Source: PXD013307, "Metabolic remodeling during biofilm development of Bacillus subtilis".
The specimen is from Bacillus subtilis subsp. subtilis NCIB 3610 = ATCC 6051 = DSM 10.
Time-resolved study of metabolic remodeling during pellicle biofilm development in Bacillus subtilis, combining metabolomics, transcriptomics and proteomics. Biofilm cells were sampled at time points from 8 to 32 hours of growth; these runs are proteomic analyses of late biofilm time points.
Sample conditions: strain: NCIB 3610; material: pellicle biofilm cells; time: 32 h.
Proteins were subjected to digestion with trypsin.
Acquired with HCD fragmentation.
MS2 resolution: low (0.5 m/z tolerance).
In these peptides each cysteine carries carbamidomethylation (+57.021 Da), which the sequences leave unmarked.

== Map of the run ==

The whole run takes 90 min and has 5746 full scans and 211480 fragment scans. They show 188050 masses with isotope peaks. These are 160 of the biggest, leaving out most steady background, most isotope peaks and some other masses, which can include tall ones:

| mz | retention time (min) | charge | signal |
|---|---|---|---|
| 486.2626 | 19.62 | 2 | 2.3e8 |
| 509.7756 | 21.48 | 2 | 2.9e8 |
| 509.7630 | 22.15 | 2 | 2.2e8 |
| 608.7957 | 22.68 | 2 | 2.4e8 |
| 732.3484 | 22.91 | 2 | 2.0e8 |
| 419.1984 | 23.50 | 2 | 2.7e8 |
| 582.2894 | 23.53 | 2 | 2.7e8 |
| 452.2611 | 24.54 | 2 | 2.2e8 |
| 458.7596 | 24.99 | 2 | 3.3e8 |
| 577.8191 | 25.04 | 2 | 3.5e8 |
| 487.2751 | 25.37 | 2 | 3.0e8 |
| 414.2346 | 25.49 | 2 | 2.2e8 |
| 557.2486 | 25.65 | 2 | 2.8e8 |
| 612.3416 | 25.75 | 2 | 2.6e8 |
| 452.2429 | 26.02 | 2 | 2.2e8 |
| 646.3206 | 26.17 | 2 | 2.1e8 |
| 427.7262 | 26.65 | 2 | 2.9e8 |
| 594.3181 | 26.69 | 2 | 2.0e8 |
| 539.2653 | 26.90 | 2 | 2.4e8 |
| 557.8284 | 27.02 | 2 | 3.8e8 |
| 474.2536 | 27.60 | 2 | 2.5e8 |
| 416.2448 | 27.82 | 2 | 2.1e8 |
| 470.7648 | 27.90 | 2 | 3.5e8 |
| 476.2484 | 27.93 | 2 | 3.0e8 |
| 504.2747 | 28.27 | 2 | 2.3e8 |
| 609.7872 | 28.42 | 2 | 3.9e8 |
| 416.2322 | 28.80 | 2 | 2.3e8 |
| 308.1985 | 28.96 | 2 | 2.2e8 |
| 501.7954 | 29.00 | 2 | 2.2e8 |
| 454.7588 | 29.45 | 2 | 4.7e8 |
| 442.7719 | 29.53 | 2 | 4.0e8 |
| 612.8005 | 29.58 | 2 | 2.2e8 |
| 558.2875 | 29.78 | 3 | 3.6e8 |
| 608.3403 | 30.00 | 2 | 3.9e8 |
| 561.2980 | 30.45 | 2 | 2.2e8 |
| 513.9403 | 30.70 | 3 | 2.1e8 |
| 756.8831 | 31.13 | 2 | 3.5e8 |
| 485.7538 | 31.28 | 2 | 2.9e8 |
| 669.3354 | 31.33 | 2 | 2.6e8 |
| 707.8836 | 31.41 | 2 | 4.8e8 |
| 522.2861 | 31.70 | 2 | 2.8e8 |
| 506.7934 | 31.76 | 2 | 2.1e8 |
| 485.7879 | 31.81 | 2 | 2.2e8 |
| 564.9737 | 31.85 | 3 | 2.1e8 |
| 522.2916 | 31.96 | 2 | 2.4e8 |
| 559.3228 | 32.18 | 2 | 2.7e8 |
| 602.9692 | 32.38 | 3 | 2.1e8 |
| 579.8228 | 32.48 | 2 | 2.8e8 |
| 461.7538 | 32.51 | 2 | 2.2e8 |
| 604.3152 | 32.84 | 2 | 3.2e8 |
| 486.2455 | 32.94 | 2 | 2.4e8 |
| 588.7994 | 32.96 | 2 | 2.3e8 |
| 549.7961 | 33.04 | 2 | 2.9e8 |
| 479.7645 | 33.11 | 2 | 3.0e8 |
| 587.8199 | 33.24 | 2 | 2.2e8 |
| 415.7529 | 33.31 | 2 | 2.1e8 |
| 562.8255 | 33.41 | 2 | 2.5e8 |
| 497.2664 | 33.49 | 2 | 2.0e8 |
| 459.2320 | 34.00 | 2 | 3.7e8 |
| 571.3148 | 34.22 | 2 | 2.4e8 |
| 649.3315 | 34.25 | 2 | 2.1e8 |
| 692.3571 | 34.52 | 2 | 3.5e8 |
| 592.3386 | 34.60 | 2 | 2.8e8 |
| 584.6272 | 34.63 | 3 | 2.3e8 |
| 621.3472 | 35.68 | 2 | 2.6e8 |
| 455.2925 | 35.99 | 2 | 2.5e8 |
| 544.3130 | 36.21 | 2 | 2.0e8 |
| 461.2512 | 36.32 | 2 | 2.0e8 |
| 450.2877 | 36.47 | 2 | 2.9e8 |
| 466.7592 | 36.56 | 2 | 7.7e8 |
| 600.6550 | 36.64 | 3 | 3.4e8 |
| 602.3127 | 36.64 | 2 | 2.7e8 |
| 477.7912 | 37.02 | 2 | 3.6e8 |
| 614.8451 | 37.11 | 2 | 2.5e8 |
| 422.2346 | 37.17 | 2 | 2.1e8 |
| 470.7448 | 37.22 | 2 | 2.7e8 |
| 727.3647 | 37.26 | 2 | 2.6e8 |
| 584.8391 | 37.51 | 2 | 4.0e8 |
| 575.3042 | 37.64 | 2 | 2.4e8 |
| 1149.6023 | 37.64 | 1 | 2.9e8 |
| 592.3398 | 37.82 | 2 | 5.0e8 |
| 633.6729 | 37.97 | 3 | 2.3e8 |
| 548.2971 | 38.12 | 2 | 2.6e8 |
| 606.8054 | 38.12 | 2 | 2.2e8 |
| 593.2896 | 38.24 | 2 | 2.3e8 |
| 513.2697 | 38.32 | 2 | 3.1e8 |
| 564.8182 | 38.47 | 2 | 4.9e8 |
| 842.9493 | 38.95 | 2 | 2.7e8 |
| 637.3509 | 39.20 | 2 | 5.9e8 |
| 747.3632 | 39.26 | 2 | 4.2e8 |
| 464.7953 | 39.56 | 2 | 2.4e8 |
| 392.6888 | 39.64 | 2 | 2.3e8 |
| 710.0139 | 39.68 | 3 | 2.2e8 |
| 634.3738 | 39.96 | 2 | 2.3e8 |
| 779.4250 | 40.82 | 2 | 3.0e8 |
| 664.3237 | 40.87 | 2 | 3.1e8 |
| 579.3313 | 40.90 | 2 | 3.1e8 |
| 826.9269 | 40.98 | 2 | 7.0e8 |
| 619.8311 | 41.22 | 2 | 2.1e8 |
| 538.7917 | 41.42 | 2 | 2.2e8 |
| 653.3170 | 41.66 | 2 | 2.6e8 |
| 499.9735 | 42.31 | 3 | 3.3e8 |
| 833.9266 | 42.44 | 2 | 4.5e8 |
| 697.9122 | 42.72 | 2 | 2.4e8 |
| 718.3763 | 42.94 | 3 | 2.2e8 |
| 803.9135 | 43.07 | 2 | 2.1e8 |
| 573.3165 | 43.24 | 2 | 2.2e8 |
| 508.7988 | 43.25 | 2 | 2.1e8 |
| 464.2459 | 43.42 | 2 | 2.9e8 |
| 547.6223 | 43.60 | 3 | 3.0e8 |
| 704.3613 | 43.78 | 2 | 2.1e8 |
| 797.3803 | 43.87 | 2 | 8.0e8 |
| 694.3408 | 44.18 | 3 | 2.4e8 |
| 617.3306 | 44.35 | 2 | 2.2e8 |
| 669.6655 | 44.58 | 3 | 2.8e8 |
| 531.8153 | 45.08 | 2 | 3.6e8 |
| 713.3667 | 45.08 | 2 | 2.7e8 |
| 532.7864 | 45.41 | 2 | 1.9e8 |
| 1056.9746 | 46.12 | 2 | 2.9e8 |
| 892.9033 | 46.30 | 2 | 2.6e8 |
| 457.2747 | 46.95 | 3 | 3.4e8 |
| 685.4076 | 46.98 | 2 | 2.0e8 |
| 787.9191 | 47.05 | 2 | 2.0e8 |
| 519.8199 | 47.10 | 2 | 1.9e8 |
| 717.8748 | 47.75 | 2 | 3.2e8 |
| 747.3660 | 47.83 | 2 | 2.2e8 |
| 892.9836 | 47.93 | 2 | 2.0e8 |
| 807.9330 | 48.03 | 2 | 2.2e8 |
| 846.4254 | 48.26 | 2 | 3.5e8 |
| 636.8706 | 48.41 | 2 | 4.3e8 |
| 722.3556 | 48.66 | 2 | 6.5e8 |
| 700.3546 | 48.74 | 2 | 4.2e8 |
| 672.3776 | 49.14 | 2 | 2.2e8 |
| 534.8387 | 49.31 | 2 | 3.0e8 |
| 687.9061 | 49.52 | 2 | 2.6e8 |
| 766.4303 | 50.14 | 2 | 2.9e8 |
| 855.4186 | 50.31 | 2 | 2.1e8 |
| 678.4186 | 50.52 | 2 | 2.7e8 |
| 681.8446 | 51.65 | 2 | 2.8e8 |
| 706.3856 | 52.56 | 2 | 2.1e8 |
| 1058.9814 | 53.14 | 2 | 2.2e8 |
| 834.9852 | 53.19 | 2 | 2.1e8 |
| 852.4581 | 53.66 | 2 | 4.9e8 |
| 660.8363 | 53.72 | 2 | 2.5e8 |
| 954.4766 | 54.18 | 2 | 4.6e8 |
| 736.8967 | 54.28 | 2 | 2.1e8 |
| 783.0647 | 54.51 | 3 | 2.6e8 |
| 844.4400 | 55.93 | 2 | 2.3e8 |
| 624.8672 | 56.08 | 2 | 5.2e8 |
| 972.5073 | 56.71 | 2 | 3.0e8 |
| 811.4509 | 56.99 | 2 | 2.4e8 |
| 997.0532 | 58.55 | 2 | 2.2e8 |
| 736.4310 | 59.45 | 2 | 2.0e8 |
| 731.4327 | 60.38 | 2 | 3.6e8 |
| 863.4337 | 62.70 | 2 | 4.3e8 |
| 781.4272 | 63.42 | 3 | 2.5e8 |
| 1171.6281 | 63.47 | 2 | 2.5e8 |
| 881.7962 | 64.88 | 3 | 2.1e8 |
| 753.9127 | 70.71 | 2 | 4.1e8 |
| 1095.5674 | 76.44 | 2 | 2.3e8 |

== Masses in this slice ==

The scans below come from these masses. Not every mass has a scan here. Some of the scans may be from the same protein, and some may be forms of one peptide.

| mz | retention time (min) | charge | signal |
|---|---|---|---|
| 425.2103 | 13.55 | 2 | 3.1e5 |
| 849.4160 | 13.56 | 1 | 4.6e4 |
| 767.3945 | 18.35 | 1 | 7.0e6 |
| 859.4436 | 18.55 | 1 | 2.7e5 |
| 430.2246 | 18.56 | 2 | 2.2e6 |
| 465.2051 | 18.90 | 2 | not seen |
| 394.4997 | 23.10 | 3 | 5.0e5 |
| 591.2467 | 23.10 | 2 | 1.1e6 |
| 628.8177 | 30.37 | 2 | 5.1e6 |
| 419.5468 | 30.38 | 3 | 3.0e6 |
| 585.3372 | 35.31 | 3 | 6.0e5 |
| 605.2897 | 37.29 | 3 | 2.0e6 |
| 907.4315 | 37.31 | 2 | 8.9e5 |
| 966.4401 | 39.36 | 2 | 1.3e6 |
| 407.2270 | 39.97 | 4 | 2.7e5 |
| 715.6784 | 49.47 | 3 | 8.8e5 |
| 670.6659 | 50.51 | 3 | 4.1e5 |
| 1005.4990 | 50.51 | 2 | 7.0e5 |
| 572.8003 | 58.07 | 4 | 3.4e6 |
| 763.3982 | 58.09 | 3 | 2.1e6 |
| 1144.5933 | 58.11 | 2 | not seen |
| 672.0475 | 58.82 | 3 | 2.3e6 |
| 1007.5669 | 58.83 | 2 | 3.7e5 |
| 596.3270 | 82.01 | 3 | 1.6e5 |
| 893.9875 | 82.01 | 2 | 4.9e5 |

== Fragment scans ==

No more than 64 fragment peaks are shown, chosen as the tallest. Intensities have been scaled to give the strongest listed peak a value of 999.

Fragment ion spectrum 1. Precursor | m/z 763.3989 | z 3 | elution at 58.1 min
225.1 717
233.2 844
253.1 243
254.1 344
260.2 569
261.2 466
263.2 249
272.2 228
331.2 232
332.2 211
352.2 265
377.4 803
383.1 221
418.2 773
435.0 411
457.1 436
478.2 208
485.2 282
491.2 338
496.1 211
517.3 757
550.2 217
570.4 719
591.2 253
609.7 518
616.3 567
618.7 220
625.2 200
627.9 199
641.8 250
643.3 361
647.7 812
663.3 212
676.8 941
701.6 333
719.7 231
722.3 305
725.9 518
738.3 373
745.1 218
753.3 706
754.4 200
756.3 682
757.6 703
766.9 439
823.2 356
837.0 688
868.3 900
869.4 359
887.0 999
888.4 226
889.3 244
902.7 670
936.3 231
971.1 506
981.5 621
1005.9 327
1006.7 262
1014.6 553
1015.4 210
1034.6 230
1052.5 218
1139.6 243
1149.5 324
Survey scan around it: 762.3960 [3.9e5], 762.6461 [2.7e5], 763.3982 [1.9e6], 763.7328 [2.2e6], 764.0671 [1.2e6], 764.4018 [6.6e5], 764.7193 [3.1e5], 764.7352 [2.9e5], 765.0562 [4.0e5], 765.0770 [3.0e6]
Proposed sequence: IFSHGTLMFDSAIDHVVSALK - 99%
Peak labels:
a2: 233.2
y2: 260.2
y3: 331.2
y7^2: 377.4
y4: 418.2
b4: 485.2
y5: 517.3
y11^2: 570.4
y6: 616.3
b11^2 or y12-H2O^2: 618.7
b6-H2O: 625.2
y12^2: 627.9
b6: 643.3
y18^3: 647.7
y19^3: 676.8
y13^2: 701.6
y20^3: 725.9
y7: 753.3
y7 isotope: 754.4
b7: 756.3
precursor-H2O^3: 757.6
y14^2: 766.9
b15^2: 837.0
y8: 868.3
y8 isotope: 869.4
y17^2: 902.7
b17^2: 936.3
y18^2: 971.1
y9: 981.5
y19^2: 1014.6
b9 or y10-H2O: 1034.6
y10: 1052.5
y11: 1139.6
b10: 1149.5

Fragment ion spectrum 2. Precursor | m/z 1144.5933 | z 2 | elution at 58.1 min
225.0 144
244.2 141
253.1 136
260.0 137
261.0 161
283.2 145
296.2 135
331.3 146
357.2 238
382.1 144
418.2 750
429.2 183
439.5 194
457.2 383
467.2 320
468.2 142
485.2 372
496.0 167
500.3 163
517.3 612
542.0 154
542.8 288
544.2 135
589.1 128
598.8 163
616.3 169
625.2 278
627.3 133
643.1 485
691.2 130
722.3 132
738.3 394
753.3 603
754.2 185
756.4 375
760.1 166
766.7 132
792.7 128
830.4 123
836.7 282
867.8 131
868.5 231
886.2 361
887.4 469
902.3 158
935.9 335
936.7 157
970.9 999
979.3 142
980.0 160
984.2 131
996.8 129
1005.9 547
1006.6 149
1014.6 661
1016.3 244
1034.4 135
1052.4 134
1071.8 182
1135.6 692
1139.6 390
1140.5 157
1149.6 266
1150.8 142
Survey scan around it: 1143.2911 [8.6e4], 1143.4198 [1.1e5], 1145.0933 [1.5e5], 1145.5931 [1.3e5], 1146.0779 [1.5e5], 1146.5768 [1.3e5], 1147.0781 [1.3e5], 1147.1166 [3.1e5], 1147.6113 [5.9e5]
Same neutral mass as scan 1, at another charge and at about the same time. Recurring here: that scan's y5, y6, y7, y8, y10, y11, y18^2 and y19^2.
Proposed sequence: IFSHGTLMFDSAIDHVVSALK - 99%
Peak labels:
b2: 261.0
y3: 331.3
y4: 418.2
a4: 457.2
b4-H2O: 467.2
b4: 485.2
y5-NH3: 500.3
y5: 517.3
y6: 616.3
b6-H2O: 625.2
b6: 643.1
b7-H2O: 738.3
y7: 753.3
y7 isotope: 754.2
b7: 756.4
y8: 868.5
b8: 887.4
b17^2: 935.9
y18^2: 970.9
y19^2: 1014.6
b9: 1034.4
y10: 1052.4
precursor-H2O^2: 1135.6
y11: 1139.6
y11 isotope: 1140.5
b10: 1149.6

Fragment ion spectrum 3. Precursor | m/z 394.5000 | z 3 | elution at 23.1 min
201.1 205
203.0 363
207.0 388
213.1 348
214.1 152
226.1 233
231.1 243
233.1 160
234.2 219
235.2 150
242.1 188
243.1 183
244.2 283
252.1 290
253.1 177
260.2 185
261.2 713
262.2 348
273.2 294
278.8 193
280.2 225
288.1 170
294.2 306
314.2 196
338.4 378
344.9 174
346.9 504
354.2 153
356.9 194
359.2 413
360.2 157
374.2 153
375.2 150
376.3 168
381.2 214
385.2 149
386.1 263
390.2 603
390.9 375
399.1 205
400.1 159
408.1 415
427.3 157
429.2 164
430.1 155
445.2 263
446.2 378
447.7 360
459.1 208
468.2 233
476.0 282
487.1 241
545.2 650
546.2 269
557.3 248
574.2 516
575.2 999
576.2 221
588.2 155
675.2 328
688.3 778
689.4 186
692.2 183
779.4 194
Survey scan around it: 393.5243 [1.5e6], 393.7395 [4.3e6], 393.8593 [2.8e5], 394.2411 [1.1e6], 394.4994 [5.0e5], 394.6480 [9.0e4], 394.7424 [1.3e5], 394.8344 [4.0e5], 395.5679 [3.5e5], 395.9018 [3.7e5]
Proposed sequence: DDGDSFHNFK - 99%
Peak labels:
a2: 203.0
b2: 231.1
b3: 288.1
y2: 294.2
y5^2: 346.9
y6^2 or y3-H2O: 390.2
y3: 408.1
y7^2: 447.7
y4: 545.2
y4 isotope: 546.2
y5: 692.2
y6: 779.4

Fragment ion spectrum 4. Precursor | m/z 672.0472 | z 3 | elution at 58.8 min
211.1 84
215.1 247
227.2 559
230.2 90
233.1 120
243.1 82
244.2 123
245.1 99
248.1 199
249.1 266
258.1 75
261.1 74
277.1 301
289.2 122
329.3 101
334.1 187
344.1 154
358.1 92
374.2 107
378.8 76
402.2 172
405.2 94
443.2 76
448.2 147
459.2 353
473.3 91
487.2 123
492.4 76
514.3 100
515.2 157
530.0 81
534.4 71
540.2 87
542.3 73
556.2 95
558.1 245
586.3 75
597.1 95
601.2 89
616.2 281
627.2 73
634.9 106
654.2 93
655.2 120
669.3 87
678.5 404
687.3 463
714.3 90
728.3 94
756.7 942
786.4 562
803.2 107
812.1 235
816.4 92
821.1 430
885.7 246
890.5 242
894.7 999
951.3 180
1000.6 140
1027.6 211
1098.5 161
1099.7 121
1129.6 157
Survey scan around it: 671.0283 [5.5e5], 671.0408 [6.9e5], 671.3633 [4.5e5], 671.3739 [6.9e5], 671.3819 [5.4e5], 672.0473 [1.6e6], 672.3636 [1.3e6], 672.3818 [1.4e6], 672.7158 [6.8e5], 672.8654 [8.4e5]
Proposed sequence: LLFEGVSGLAHSELLSLTK - 99%
Peak labels:
b2: 227.2
y2: 248.1
b3: 374.2
y7^2 or b8^2: 402.2
y4: 448.2
b9^2: 459.2
y9^2: 514.3
b5-H2O: 542.3
y12^2: 634.9
y13^2: 678.5
b7-H2O or y14^2: 728.3
y15^2: 756.7
y7-NH3 or b8-NH3: 786.4
y16^2: 821.1
y8: 890.5
y17^2: 894.7
y18^2: 951.3
y9: 1027.6
y10: 1098.5
y10 isotope: 1099.7

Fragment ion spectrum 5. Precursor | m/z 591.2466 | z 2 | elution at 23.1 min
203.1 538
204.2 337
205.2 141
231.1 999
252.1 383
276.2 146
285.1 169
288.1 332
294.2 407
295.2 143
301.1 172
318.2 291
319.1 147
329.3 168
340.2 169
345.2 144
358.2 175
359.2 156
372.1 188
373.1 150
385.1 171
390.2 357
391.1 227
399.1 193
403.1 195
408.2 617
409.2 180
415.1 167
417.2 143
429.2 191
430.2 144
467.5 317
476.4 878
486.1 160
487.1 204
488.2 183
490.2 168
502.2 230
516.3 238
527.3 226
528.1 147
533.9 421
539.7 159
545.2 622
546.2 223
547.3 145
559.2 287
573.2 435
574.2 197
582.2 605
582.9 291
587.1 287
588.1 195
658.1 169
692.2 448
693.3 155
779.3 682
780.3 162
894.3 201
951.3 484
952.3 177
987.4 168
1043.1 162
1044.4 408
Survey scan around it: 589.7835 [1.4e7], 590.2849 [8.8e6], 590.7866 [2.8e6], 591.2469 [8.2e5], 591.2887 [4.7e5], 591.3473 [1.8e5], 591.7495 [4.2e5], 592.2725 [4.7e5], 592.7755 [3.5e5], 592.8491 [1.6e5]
The same neutral mass as scan 3, at another charge and at about the same time. The peaks in common include that scan's b2, b3, y2, y3, y4, y5 and y6.
Proposed sequence: DDGDSFHNFK - 99%
Peak labels:
a2: 203.1
b2: 231.1
y2-H2O: 276.2
b3: 288.1
y2: 294.2
b4-H2O: 385.1
y6^2 or y3-H2O: 390.2
b4: 403.1
y3: 408.2
y3 isotope: 409.2
y8^2: 476.4
b5: 490.2
y4-H2O: 527.3
y9^2: 533.9
y4: 545.2
y4 isotope: 546.2
precursor-H2O^2: 582.2
y5: 692.2
y5 isotope: 693.3
y6: 779.3
y6 isotope: 780.3
y7: 894.3
y8: 951.3
y8 isotope: 952.3

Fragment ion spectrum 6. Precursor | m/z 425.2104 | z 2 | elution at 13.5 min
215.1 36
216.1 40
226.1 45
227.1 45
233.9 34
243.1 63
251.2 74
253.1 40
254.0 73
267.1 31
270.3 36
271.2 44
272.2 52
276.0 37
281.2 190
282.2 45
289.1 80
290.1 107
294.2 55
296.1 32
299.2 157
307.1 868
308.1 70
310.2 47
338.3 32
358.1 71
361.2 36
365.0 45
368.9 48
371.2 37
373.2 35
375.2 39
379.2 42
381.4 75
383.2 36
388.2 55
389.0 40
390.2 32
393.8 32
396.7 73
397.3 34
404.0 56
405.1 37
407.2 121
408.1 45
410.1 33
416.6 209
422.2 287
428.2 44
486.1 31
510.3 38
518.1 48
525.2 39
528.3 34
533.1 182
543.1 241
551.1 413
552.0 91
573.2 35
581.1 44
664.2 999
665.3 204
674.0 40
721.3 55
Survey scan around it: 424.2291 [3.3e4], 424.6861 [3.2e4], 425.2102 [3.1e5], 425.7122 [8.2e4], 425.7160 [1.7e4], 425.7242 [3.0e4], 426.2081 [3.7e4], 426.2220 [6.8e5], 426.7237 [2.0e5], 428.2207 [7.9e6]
Proposed sequence: GKIEDCK - 99%
Peak labels:
a3: 271.2
b3-H2O: 281.2
y2-H2O: 289.1
y2-NH3: 290.1
b3: 299.2
y2: 307.1
y3: 422.2
b4: 428.2
y4-H2O: 533.1
b5: 543.1
y4: 551.1
y4 isotope: 552.0
y5: 664.2
y5 isotope: 665.3

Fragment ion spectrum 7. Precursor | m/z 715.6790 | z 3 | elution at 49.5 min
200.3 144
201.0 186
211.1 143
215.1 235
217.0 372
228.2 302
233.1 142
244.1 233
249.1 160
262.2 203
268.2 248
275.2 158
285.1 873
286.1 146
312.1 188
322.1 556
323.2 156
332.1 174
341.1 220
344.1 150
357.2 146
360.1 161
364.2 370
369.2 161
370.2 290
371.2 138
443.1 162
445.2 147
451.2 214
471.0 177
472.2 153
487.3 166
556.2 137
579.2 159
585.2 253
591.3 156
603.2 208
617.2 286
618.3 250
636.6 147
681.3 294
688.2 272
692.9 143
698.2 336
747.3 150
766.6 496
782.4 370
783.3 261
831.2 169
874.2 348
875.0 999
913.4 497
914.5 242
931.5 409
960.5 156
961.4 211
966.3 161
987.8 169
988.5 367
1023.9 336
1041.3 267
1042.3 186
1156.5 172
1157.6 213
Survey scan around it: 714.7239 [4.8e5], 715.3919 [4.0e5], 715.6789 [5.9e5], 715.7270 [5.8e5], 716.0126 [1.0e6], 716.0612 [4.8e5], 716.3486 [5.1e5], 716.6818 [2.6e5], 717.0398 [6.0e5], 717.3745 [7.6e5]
Proposed sequence: VANISEFLDDKMTTEEFR - 99%
Peak labels:
b3: 285.1
y2: 322.1
y5^2: 341.1
y3: 451.2
y9^2: 579.2
b11^2: 617.2
y5: 681.3
y11^2: 692.9
y12^2: 766.6
y6: 782.4
y14^2: 874.2
y7: 913.4
y7 isotope: 914.5
y16^2: 987.8
y17^2: 1023.9
y9: 1156.5

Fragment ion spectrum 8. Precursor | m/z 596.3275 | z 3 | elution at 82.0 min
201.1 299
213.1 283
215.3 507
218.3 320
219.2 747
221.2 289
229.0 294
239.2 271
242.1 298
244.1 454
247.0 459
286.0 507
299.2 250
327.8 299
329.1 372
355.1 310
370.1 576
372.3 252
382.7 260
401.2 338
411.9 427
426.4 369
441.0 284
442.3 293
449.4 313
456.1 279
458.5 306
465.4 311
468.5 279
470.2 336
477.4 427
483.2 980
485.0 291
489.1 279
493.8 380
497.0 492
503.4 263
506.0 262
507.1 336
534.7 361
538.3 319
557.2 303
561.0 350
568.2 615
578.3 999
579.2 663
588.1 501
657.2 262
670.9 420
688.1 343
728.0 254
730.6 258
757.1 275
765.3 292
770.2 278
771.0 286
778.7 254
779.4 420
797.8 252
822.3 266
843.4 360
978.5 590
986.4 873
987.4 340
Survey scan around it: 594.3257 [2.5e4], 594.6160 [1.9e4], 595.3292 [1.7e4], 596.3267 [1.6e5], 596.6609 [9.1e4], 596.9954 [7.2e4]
Proposed sequence: FVITNLITDISEFFK - 95%
Peak labels:
a2: 219.2
y3^2: 221.2
b2-H2O: 229.0
b2: 247.0
b7^2: 401.2
y3: 441.0
y8^2: 493.8
y5: 657.2
b6: 688.1
y6: 770.2
y13^2: 771.0
y8: 986.4
y8 isotope: 987.4

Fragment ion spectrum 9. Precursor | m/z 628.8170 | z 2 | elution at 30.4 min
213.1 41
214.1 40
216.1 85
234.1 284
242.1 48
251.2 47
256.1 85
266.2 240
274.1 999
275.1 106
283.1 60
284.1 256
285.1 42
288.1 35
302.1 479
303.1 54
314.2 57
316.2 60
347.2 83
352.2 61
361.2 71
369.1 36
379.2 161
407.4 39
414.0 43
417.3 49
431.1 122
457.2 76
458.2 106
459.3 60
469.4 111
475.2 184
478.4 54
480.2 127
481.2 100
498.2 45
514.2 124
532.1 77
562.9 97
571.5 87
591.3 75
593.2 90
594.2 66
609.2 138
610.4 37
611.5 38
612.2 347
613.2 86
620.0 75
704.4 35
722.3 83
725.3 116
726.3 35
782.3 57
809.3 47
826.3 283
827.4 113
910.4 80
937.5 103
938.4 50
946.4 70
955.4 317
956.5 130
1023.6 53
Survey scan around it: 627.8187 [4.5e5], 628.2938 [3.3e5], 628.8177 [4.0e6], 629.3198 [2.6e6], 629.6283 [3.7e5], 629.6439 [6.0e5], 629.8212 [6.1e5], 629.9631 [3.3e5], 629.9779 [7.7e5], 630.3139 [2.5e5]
Proposed sequence: DWETIHQISK - 99%
Peak labels:
y2-H2O: 216.1
y2: 234.1
a2: 274.1
b2-H2O: 284.1
b2: 302.1
y3: 347.2
b3: 431.1
y4-H2O: 457.2
y4-NH3: 458.2
y8-H2O^2: 469.4
y4: 475.2
y8^2: 478.4
b4-H2O: 514.2
b4: 532.1
y9^2: 571.5
y5: 612.2
y5 isotope: 613.2
y6: 725.3
y6 isotope: 726.3
b6: 782.3
y7-NH3: 809.3
y7: 826.3
y7 isotope: 827.4
b7: 910.4
y8-H2O: 937.5
y8: 955.4
y8 isotope: 956.5

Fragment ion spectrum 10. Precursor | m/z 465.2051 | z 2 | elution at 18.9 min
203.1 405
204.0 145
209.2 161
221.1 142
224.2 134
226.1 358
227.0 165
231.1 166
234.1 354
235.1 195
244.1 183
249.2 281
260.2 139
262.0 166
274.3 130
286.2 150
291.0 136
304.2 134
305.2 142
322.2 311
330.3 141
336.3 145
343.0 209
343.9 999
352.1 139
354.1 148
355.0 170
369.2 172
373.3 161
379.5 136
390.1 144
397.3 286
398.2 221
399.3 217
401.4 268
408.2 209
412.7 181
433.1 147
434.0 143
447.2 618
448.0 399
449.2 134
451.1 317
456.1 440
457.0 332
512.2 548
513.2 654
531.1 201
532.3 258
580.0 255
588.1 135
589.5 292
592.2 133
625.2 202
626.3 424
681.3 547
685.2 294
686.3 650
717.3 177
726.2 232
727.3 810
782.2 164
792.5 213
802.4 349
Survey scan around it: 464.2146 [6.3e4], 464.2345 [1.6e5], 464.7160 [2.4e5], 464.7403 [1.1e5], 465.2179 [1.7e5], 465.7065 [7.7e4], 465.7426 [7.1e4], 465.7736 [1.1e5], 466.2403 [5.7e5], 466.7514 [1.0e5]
Relative to scan 7, this peptide measures about 1215.62 Da lighter. The peaks in common include that scan's y2, y3, y5 and y6.
Proposed sequence: M(+15.99)TTEEFR - 98%
Peak labels:
a2: 221.1
b2-H2O: 231.1
b2: 249.2
y2-H2O: 304.2
y2: 322.2
y3: 451.1
precursor-H2O^2: 456.1
y4: 580.0
y5: 681.3
y6: 782.2

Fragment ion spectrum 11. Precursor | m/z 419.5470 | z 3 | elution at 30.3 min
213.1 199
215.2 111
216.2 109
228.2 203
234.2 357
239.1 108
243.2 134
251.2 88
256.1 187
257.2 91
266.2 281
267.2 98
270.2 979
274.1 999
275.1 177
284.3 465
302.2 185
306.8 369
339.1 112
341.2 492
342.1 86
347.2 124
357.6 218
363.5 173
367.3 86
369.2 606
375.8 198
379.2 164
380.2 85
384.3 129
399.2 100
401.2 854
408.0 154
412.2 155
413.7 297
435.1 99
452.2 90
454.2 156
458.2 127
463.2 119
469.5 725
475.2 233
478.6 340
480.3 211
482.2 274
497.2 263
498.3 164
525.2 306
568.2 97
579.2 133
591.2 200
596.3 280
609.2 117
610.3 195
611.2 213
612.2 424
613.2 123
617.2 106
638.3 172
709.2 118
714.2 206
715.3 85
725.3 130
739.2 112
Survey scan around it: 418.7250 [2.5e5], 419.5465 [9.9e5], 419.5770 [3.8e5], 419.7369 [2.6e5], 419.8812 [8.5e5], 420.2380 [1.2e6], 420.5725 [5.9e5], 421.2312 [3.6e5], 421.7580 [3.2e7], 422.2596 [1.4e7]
Same neutral mass as scan 9, in a different charge state and at about the same time. The peaks in common include scan 9's b2, y2, y3, y4, y5, y6 and y8^2.
Proposed sequence: DWETIHQISK - 99%
Peak labels:
y2: 234.2
a2: 274.1
b2: 302.2
y5^2: 306.8
y3: 347.2
y6^2: 363.5
y4: 475.2
y8^2: 478.6
y5: 612.2
y5 isotope: 613.2
y6: 725.3

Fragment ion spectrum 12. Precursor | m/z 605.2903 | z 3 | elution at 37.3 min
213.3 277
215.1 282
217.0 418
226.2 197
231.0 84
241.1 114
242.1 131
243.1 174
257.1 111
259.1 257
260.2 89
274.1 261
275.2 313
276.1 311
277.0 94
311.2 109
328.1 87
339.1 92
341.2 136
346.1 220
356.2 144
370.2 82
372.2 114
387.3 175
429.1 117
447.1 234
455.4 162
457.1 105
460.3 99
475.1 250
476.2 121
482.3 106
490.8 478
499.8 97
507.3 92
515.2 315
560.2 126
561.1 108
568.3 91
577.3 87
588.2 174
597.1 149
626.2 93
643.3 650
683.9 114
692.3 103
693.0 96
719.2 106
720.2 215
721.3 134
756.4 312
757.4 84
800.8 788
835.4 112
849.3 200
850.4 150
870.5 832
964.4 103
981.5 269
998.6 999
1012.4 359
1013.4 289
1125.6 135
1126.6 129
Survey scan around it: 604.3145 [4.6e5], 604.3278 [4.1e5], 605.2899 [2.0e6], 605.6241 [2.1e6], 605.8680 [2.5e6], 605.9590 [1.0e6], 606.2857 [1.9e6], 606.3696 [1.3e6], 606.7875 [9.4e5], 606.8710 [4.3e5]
Proposed sequence: TISEEELYECLGDKK - 99%
Peak labels:
b2: 215.1
y2-H2O: 257.1
a3: 274.1
y2: 275.2
y4: 447.1
b5 or y5: 560.2
y11^2: 692.3
y6: 720.2
y13^2: 800.8
y7: 849.3
y8: 1012.4
y8 isotope: 1013.4
y9: 1125.6

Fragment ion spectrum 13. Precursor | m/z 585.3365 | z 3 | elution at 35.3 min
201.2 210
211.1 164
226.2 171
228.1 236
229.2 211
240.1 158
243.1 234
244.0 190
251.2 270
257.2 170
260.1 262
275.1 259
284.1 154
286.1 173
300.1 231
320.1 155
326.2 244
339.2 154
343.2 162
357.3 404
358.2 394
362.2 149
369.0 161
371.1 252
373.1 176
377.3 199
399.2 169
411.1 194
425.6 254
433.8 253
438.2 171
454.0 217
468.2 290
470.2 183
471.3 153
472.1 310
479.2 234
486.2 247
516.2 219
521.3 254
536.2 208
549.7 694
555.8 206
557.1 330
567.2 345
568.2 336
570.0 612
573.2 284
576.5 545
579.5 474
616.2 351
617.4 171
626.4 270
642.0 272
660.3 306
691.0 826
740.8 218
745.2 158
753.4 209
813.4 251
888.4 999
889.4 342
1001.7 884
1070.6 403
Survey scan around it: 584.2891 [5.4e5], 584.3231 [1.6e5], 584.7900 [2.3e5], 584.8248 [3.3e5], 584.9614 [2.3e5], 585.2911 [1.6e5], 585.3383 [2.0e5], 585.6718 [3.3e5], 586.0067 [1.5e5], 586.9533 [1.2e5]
Proposed sequence: RYPVGSIDLHLEVKK - 99%
Peak labels:
y2: 275.1
b2: 320.1
y6^2: 377.3
y7^2: 433.8
y13^3: 479.2
b4: 516.2
b10^2: 570.0
b5: 573.2
precursor-H2O^3: 579.5
y5: 616.2
b11^2: 626.4
b6: 660.3
b12^2: 691.0
b13^2: 740.8
y6: 753.4
b8: 888.4
b8 isotope: 889.4

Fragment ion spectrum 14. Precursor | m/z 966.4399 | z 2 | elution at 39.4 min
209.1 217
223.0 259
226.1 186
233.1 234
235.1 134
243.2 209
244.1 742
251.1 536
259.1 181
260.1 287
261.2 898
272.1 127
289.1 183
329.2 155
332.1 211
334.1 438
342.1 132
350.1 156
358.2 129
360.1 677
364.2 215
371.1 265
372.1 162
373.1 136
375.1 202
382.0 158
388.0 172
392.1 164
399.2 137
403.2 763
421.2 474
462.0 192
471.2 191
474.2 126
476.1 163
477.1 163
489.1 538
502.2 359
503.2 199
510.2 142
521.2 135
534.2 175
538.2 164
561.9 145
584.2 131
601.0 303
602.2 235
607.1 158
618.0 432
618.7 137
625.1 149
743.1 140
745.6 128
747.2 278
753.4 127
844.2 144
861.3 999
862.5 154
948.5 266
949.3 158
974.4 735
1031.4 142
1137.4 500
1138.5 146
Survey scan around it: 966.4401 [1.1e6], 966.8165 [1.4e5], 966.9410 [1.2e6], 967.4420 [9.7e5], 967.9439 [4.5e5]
Proposed sequence: AVYSMQDYINEEEVNK - 99%
Peak labels:
y2-H2O: 243.2
y2-NH3: 244.1
y2: 261.2
b3: 334.1
y3-H2O: 342.1
y3: 360.1
b4-H2O: 403.2
b4: 421.2
y4-H2O: 471.2
y4: 489.1
b5-H2O: 534.2
y7: 861.3
y7 isotope: 862.5
y8: 974.4
y9: 1137.4
y9 isotope: 1138.5

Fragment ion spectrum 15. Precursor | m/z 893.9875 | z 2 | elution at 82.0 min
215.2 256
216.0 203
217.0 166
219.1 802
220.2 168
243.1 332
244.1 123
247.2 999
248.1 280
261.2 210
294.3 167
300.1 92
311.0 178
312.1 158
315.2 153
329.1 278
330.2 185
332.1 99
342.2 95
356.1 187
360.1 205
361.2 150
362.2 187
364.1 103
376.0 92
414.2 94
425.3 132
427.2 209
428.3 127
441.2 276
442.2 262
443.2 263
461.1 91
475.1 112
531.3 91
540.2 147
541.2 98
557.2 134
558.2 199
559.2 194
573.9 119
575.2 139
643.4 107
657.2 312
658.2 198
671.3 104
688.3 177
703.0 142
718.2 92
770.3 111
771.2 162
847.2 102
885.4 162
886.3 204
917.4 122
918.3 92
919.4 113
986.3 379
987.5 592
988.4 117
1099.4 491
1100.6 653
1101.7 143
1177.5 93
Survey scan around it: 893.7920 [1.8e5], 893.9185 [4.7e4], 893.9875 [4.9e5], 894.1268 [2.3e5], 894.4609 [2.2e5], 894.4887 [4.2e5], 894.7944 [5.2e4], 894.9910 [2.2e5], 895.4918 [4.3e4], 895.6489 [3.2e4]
The same neutral mass as scan 8, at another charge and at about the same time. Recurring here: scan 8's b2, b6, y3, y5, y6 and y8.
Proposed sequence: FVITNLITDISEFFK - 99%
Peak labels:
a2: 219.1
b2: 247.2
y2: 294.3
a3: 332.1
b3-H2O: 342.2
b3: 360.1
y3: 441.2
b4-H2O or y7^2: 443.2
b4: 461.1
b5-H2O: 557.2
b5-NH3: 558.2
b5: 575.2
y5: 657.2
b6-NH3: 671.3
b6: 688.3
y6: 770.3
y8: 986.3
y9: 1099.4

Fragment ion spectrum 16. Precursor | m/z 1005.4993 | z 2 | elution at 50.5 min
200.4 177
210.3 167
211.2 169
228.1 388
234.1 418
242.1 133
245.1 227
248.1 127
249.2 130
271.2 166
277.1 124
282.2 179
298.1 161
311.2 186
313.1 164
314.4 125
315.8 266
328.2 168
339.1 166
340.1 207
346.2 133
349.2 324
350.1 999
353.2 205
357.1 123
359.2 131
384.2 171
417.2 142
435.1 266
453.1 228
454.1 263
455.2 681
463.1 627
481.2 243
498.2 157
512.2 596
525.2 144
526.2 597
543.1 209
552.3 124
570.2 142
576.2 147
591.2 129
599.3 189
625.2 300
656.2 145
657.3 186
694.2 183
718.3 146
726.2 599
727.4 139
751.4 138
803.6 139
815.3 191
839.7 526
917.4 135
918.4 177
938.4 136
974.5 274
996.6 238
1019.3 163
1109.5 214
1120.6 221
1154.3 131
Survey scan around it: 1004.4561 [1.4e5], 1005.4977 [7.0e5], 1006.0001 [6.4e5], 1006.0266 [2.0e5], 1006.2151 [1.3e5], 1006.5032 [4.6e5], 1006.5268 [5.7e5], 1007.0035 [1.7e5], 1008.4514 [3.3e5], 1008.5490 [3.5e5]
Proposed sequence: QVEDAMLNGNVLTLYDSK - 99%
Peak labels:
b2: 228.1
y2: 234.1
b3-H2O: 339.1
b3-NH3: 340.1
y3: 349.2
b3: 357.1
b4-H2O: 454.1
b4-NH3: 455.2
y4: 512.2
b5-H2O: 525.2
b5-NH3: 526.2
b5: 543.1
y5: 625.2
b6-H2O: 656.2
y6: 726.2
y8: 938.4
precursor-H2O^2: 996.6
y10: 1109.5

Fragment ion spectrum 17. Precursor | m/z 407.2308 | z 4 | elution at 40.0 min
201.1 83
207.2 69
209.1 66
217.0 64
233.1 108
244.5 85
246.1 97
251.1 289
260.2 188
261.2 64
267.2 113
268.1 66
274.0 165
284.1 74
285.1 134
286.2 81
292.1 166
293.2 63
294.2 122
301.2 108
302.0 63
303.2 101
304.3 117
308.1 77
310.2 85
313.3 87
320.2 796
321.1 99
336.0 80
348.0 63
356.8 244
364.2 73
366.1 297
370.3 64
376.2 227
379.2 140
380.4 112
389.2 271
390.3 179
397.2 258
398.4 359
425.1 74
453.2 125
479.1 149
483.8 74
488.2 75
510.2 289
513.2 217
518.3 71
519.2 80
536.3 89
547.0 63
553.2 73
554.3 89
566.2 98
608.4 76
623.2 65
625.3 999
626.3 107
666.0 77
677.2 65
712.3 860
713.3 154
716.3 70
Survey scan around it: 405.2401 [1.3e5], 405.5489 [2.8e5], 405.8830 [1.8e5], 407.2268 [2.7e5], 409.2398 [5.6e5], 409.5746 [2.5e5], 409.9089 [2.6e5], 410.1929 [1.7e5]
Proposed sequence: RYPVGSIDLHLEVK - 90%
Peak labels:
y2: 246.1
a2: 292.1
b2-NH3: 303.2
b2: 320.2
a3: 389.2
y8^2: 483.8
y5-NH3: 608.4
y5: 625.3

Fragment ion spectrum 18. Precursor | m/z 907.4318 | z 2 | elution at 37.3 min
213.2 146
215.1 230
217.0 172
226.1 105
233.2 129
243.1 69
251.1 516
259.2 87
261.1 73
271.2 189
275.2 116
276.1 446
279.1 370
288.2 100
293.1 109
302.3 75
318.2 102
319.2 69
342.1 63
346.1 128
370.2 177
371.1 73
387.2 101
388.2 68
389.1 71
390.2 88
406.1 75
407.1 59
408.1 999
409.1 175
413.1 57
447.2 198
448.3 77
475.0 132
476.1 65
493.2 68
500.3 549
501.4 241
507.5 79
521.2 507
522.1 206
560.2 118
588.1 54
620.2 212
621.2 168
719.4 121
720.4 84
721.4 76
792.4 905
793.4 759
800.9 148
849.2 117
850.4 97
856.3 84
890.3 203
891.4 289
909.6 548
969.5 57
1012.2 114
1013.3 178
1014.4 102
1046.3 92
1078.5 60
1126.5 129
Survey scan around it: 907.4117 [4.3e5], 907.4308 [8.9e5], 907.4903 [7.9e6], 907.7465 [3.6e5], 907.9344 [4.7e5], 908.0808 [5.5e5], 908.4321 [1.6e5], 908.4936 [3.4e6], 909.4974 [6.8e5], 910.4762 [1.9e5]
Same neutral mass as scan 12, in a different charge state and at about the same time. The peaks in common include scan 12's b2, y2, y4, y7 and y8.
Proposed sequence: TISEEELYECLGDKK - 90%
Peak labels:
b2: 215.1
y2: 275.2
b3: 302.3
y3: 390.2
b4-H2O: 413.1
y4: 447.2
y4 isotope: 448.3
b5 or y5: 560.2
y7: 849.2
y8: 1012.2

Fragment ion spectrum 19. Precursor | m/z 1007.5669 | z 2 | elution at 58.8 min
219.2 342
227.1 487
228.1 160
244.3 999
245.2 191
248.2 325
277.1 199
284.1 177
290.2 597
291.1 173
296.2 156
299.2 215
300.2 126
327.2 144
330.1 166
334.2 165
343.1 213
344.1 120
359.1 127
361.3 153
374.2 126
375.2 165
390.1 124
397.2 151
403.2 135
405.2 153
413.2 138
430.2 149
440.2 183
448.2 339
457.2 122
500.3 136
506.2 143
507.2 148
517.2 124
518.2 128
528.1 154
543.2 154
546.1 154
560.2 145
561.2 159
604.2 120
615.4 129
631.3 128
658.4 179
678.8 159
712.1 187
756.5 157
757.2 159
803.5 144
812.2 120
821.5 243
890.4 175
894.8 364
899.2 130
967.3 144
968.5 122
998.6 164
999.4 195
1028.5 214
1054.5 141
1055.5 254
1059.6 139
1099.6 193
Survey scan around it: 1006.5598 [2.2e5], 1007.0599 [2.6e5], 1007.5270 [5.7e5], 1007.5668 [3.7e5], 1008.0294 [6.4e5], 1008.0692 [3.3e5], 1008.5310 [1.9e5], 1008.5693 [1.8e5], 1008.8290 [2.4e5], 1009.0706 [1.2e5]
The same neutral mass as scan 4, at another charge and at about the same time. The peaks in common include that scan's b2, b3, y2, y4, y8, y15^2 and y17^2.
Proposed sequence: LLFEGVSGLAHSELLSLTK - 99%
Peak labels:
b2: 227.1
y2: 248.2
y3-H2O: 343.1
y3: 361.3
b3: 374.2
y4-H2O: 430.2
y4: 448.2
b5: 560.2
y5: 561.2
a6: 631.3
y15^2: 756.5
y7 or b8: 803.5
y8: 890.4
y17^2: 894.8
precursor-H2O^2: 998.6

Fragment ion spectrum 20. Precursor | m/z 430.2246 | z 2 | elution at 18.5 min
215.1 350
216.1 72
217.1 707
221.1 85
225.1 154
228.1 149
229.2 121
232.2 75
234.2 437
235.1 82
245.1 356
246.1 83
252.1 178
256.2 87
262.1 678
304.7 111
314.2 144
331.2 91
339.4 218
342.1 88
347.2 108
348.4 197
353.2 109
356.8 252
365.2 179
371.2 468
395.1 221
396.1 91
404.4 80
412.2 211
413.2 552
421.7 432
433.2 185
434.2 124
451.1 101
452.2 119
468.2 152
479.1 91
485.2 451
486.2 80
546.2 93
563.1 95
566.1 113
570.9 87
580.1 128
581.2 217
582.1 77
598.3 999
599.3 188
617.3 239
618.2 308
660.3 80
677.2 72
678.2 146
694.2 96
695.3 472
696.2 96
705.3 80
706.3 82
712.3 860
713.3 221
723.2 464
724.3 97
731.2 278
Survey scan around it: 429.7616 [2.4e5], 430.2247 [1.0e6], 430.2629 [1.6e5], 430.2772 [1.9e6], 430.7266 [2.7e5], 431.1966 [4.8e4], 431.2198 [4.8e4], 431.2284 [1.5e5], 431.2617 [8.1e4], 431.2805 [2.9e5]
Proposed sequence: FNLNHSK - 98%
Peak labels:
y2 or a2: 234.2
b2: 262.1
a3: 347.2
y3-H2O: 353.2
y6^2: 356.8
y3: 371.2
y4-NH3: 468.2
y4: 485.2
y4 isotope: 486.2
y5: 598.3
y5 isotope: 599.3
b6-H2O or y6-NH3: 695.3
y6: 712.3

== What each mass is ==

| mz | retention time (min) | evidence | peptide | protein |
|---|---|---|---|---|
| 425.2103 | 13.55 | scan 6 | GKIEDCK | lplJ |
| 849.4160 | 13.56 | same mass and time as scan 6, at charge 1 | GKIEDCK | lplJ |
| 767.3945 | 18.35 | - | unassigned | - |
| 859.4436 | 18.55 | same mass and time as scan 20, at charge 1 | FNLNHSK | lplJ |
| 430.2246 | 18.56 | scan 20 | FNLNHSK | lplJ |
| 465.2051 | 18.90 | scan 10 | M(+15.99)TTEEFR | lplJ |
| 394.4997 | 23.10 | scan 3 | DDGDSFHNFK | lplJ |
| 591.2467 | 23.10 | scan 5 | DDGDSFHNFK | lplJ |
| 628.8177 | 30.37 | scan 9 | DWETIHQISK | lplJ |
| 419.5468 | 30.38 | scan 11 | DWETIHQISK | lplJ |
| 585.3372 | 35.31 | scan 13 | RYPVGSIDLHLEVKK | lplJ |
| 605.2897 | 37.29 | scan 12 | TISEEELYECLGDKK | yopR |
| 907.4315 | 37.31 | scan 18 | TISEEELYECLGDKK | yopR |
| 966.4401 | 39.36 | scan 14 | AVYSMQDYINEEEVNK | yopR |
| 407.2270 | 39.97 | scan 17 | RYPVGSIDLHLEVK | lplJ |
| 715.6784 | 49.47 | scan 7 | VANISEFLDDKMTTEEFR | lplJ |
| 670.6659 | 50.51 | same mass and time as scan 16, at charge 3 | QVEDAMLNGNVLTLYDSK | yopR |
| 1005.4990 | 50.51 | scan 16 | QVEDAMLNGNVLTLYDSK | yopR |
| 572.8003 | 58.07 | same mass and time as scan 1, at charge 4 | IFSHGTLMFDSAIDHVVSALK | lplJ |
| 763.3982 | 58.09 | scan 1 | IFSHGTLMFDSAIDHVVSALK | lplJ |
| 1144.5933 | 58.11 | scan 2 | IFSHGTLMFDSAIDHVVSALK | lplJ |
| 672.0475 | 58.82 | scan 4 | LLFEGVSGLAHSELLSLTK | yopR |
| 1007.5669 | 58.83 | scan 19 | LLFEGVSGLAHSELLSLTK | yopR |
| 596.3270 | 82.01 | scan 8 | FVITNLITDISEFFK | yopR |
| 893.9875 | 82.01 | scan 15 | FVITNLITDISEFFK | yopR |

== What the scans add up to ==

- Scans 1, 2, 3, 5, 6, 7, 9, 10, 11, 13, 17 and 20: 9 peptides of Lipoate-protein ligase LplJ (lplJ, O07608). These scans cover residues 91-100, 144-164, 182-199, 224-233 and 249-277 of its 331 residues.
- Scans 4, 8, 12, 14, 15, 16, 18 and 19: 5 peptides of SPbeta prophage-derived uncharacterized protein YopR (yopR, O34558). These scans cover residues 92-106, 132-150, 152-169, 233-247 and 297-312 of its 325 residues.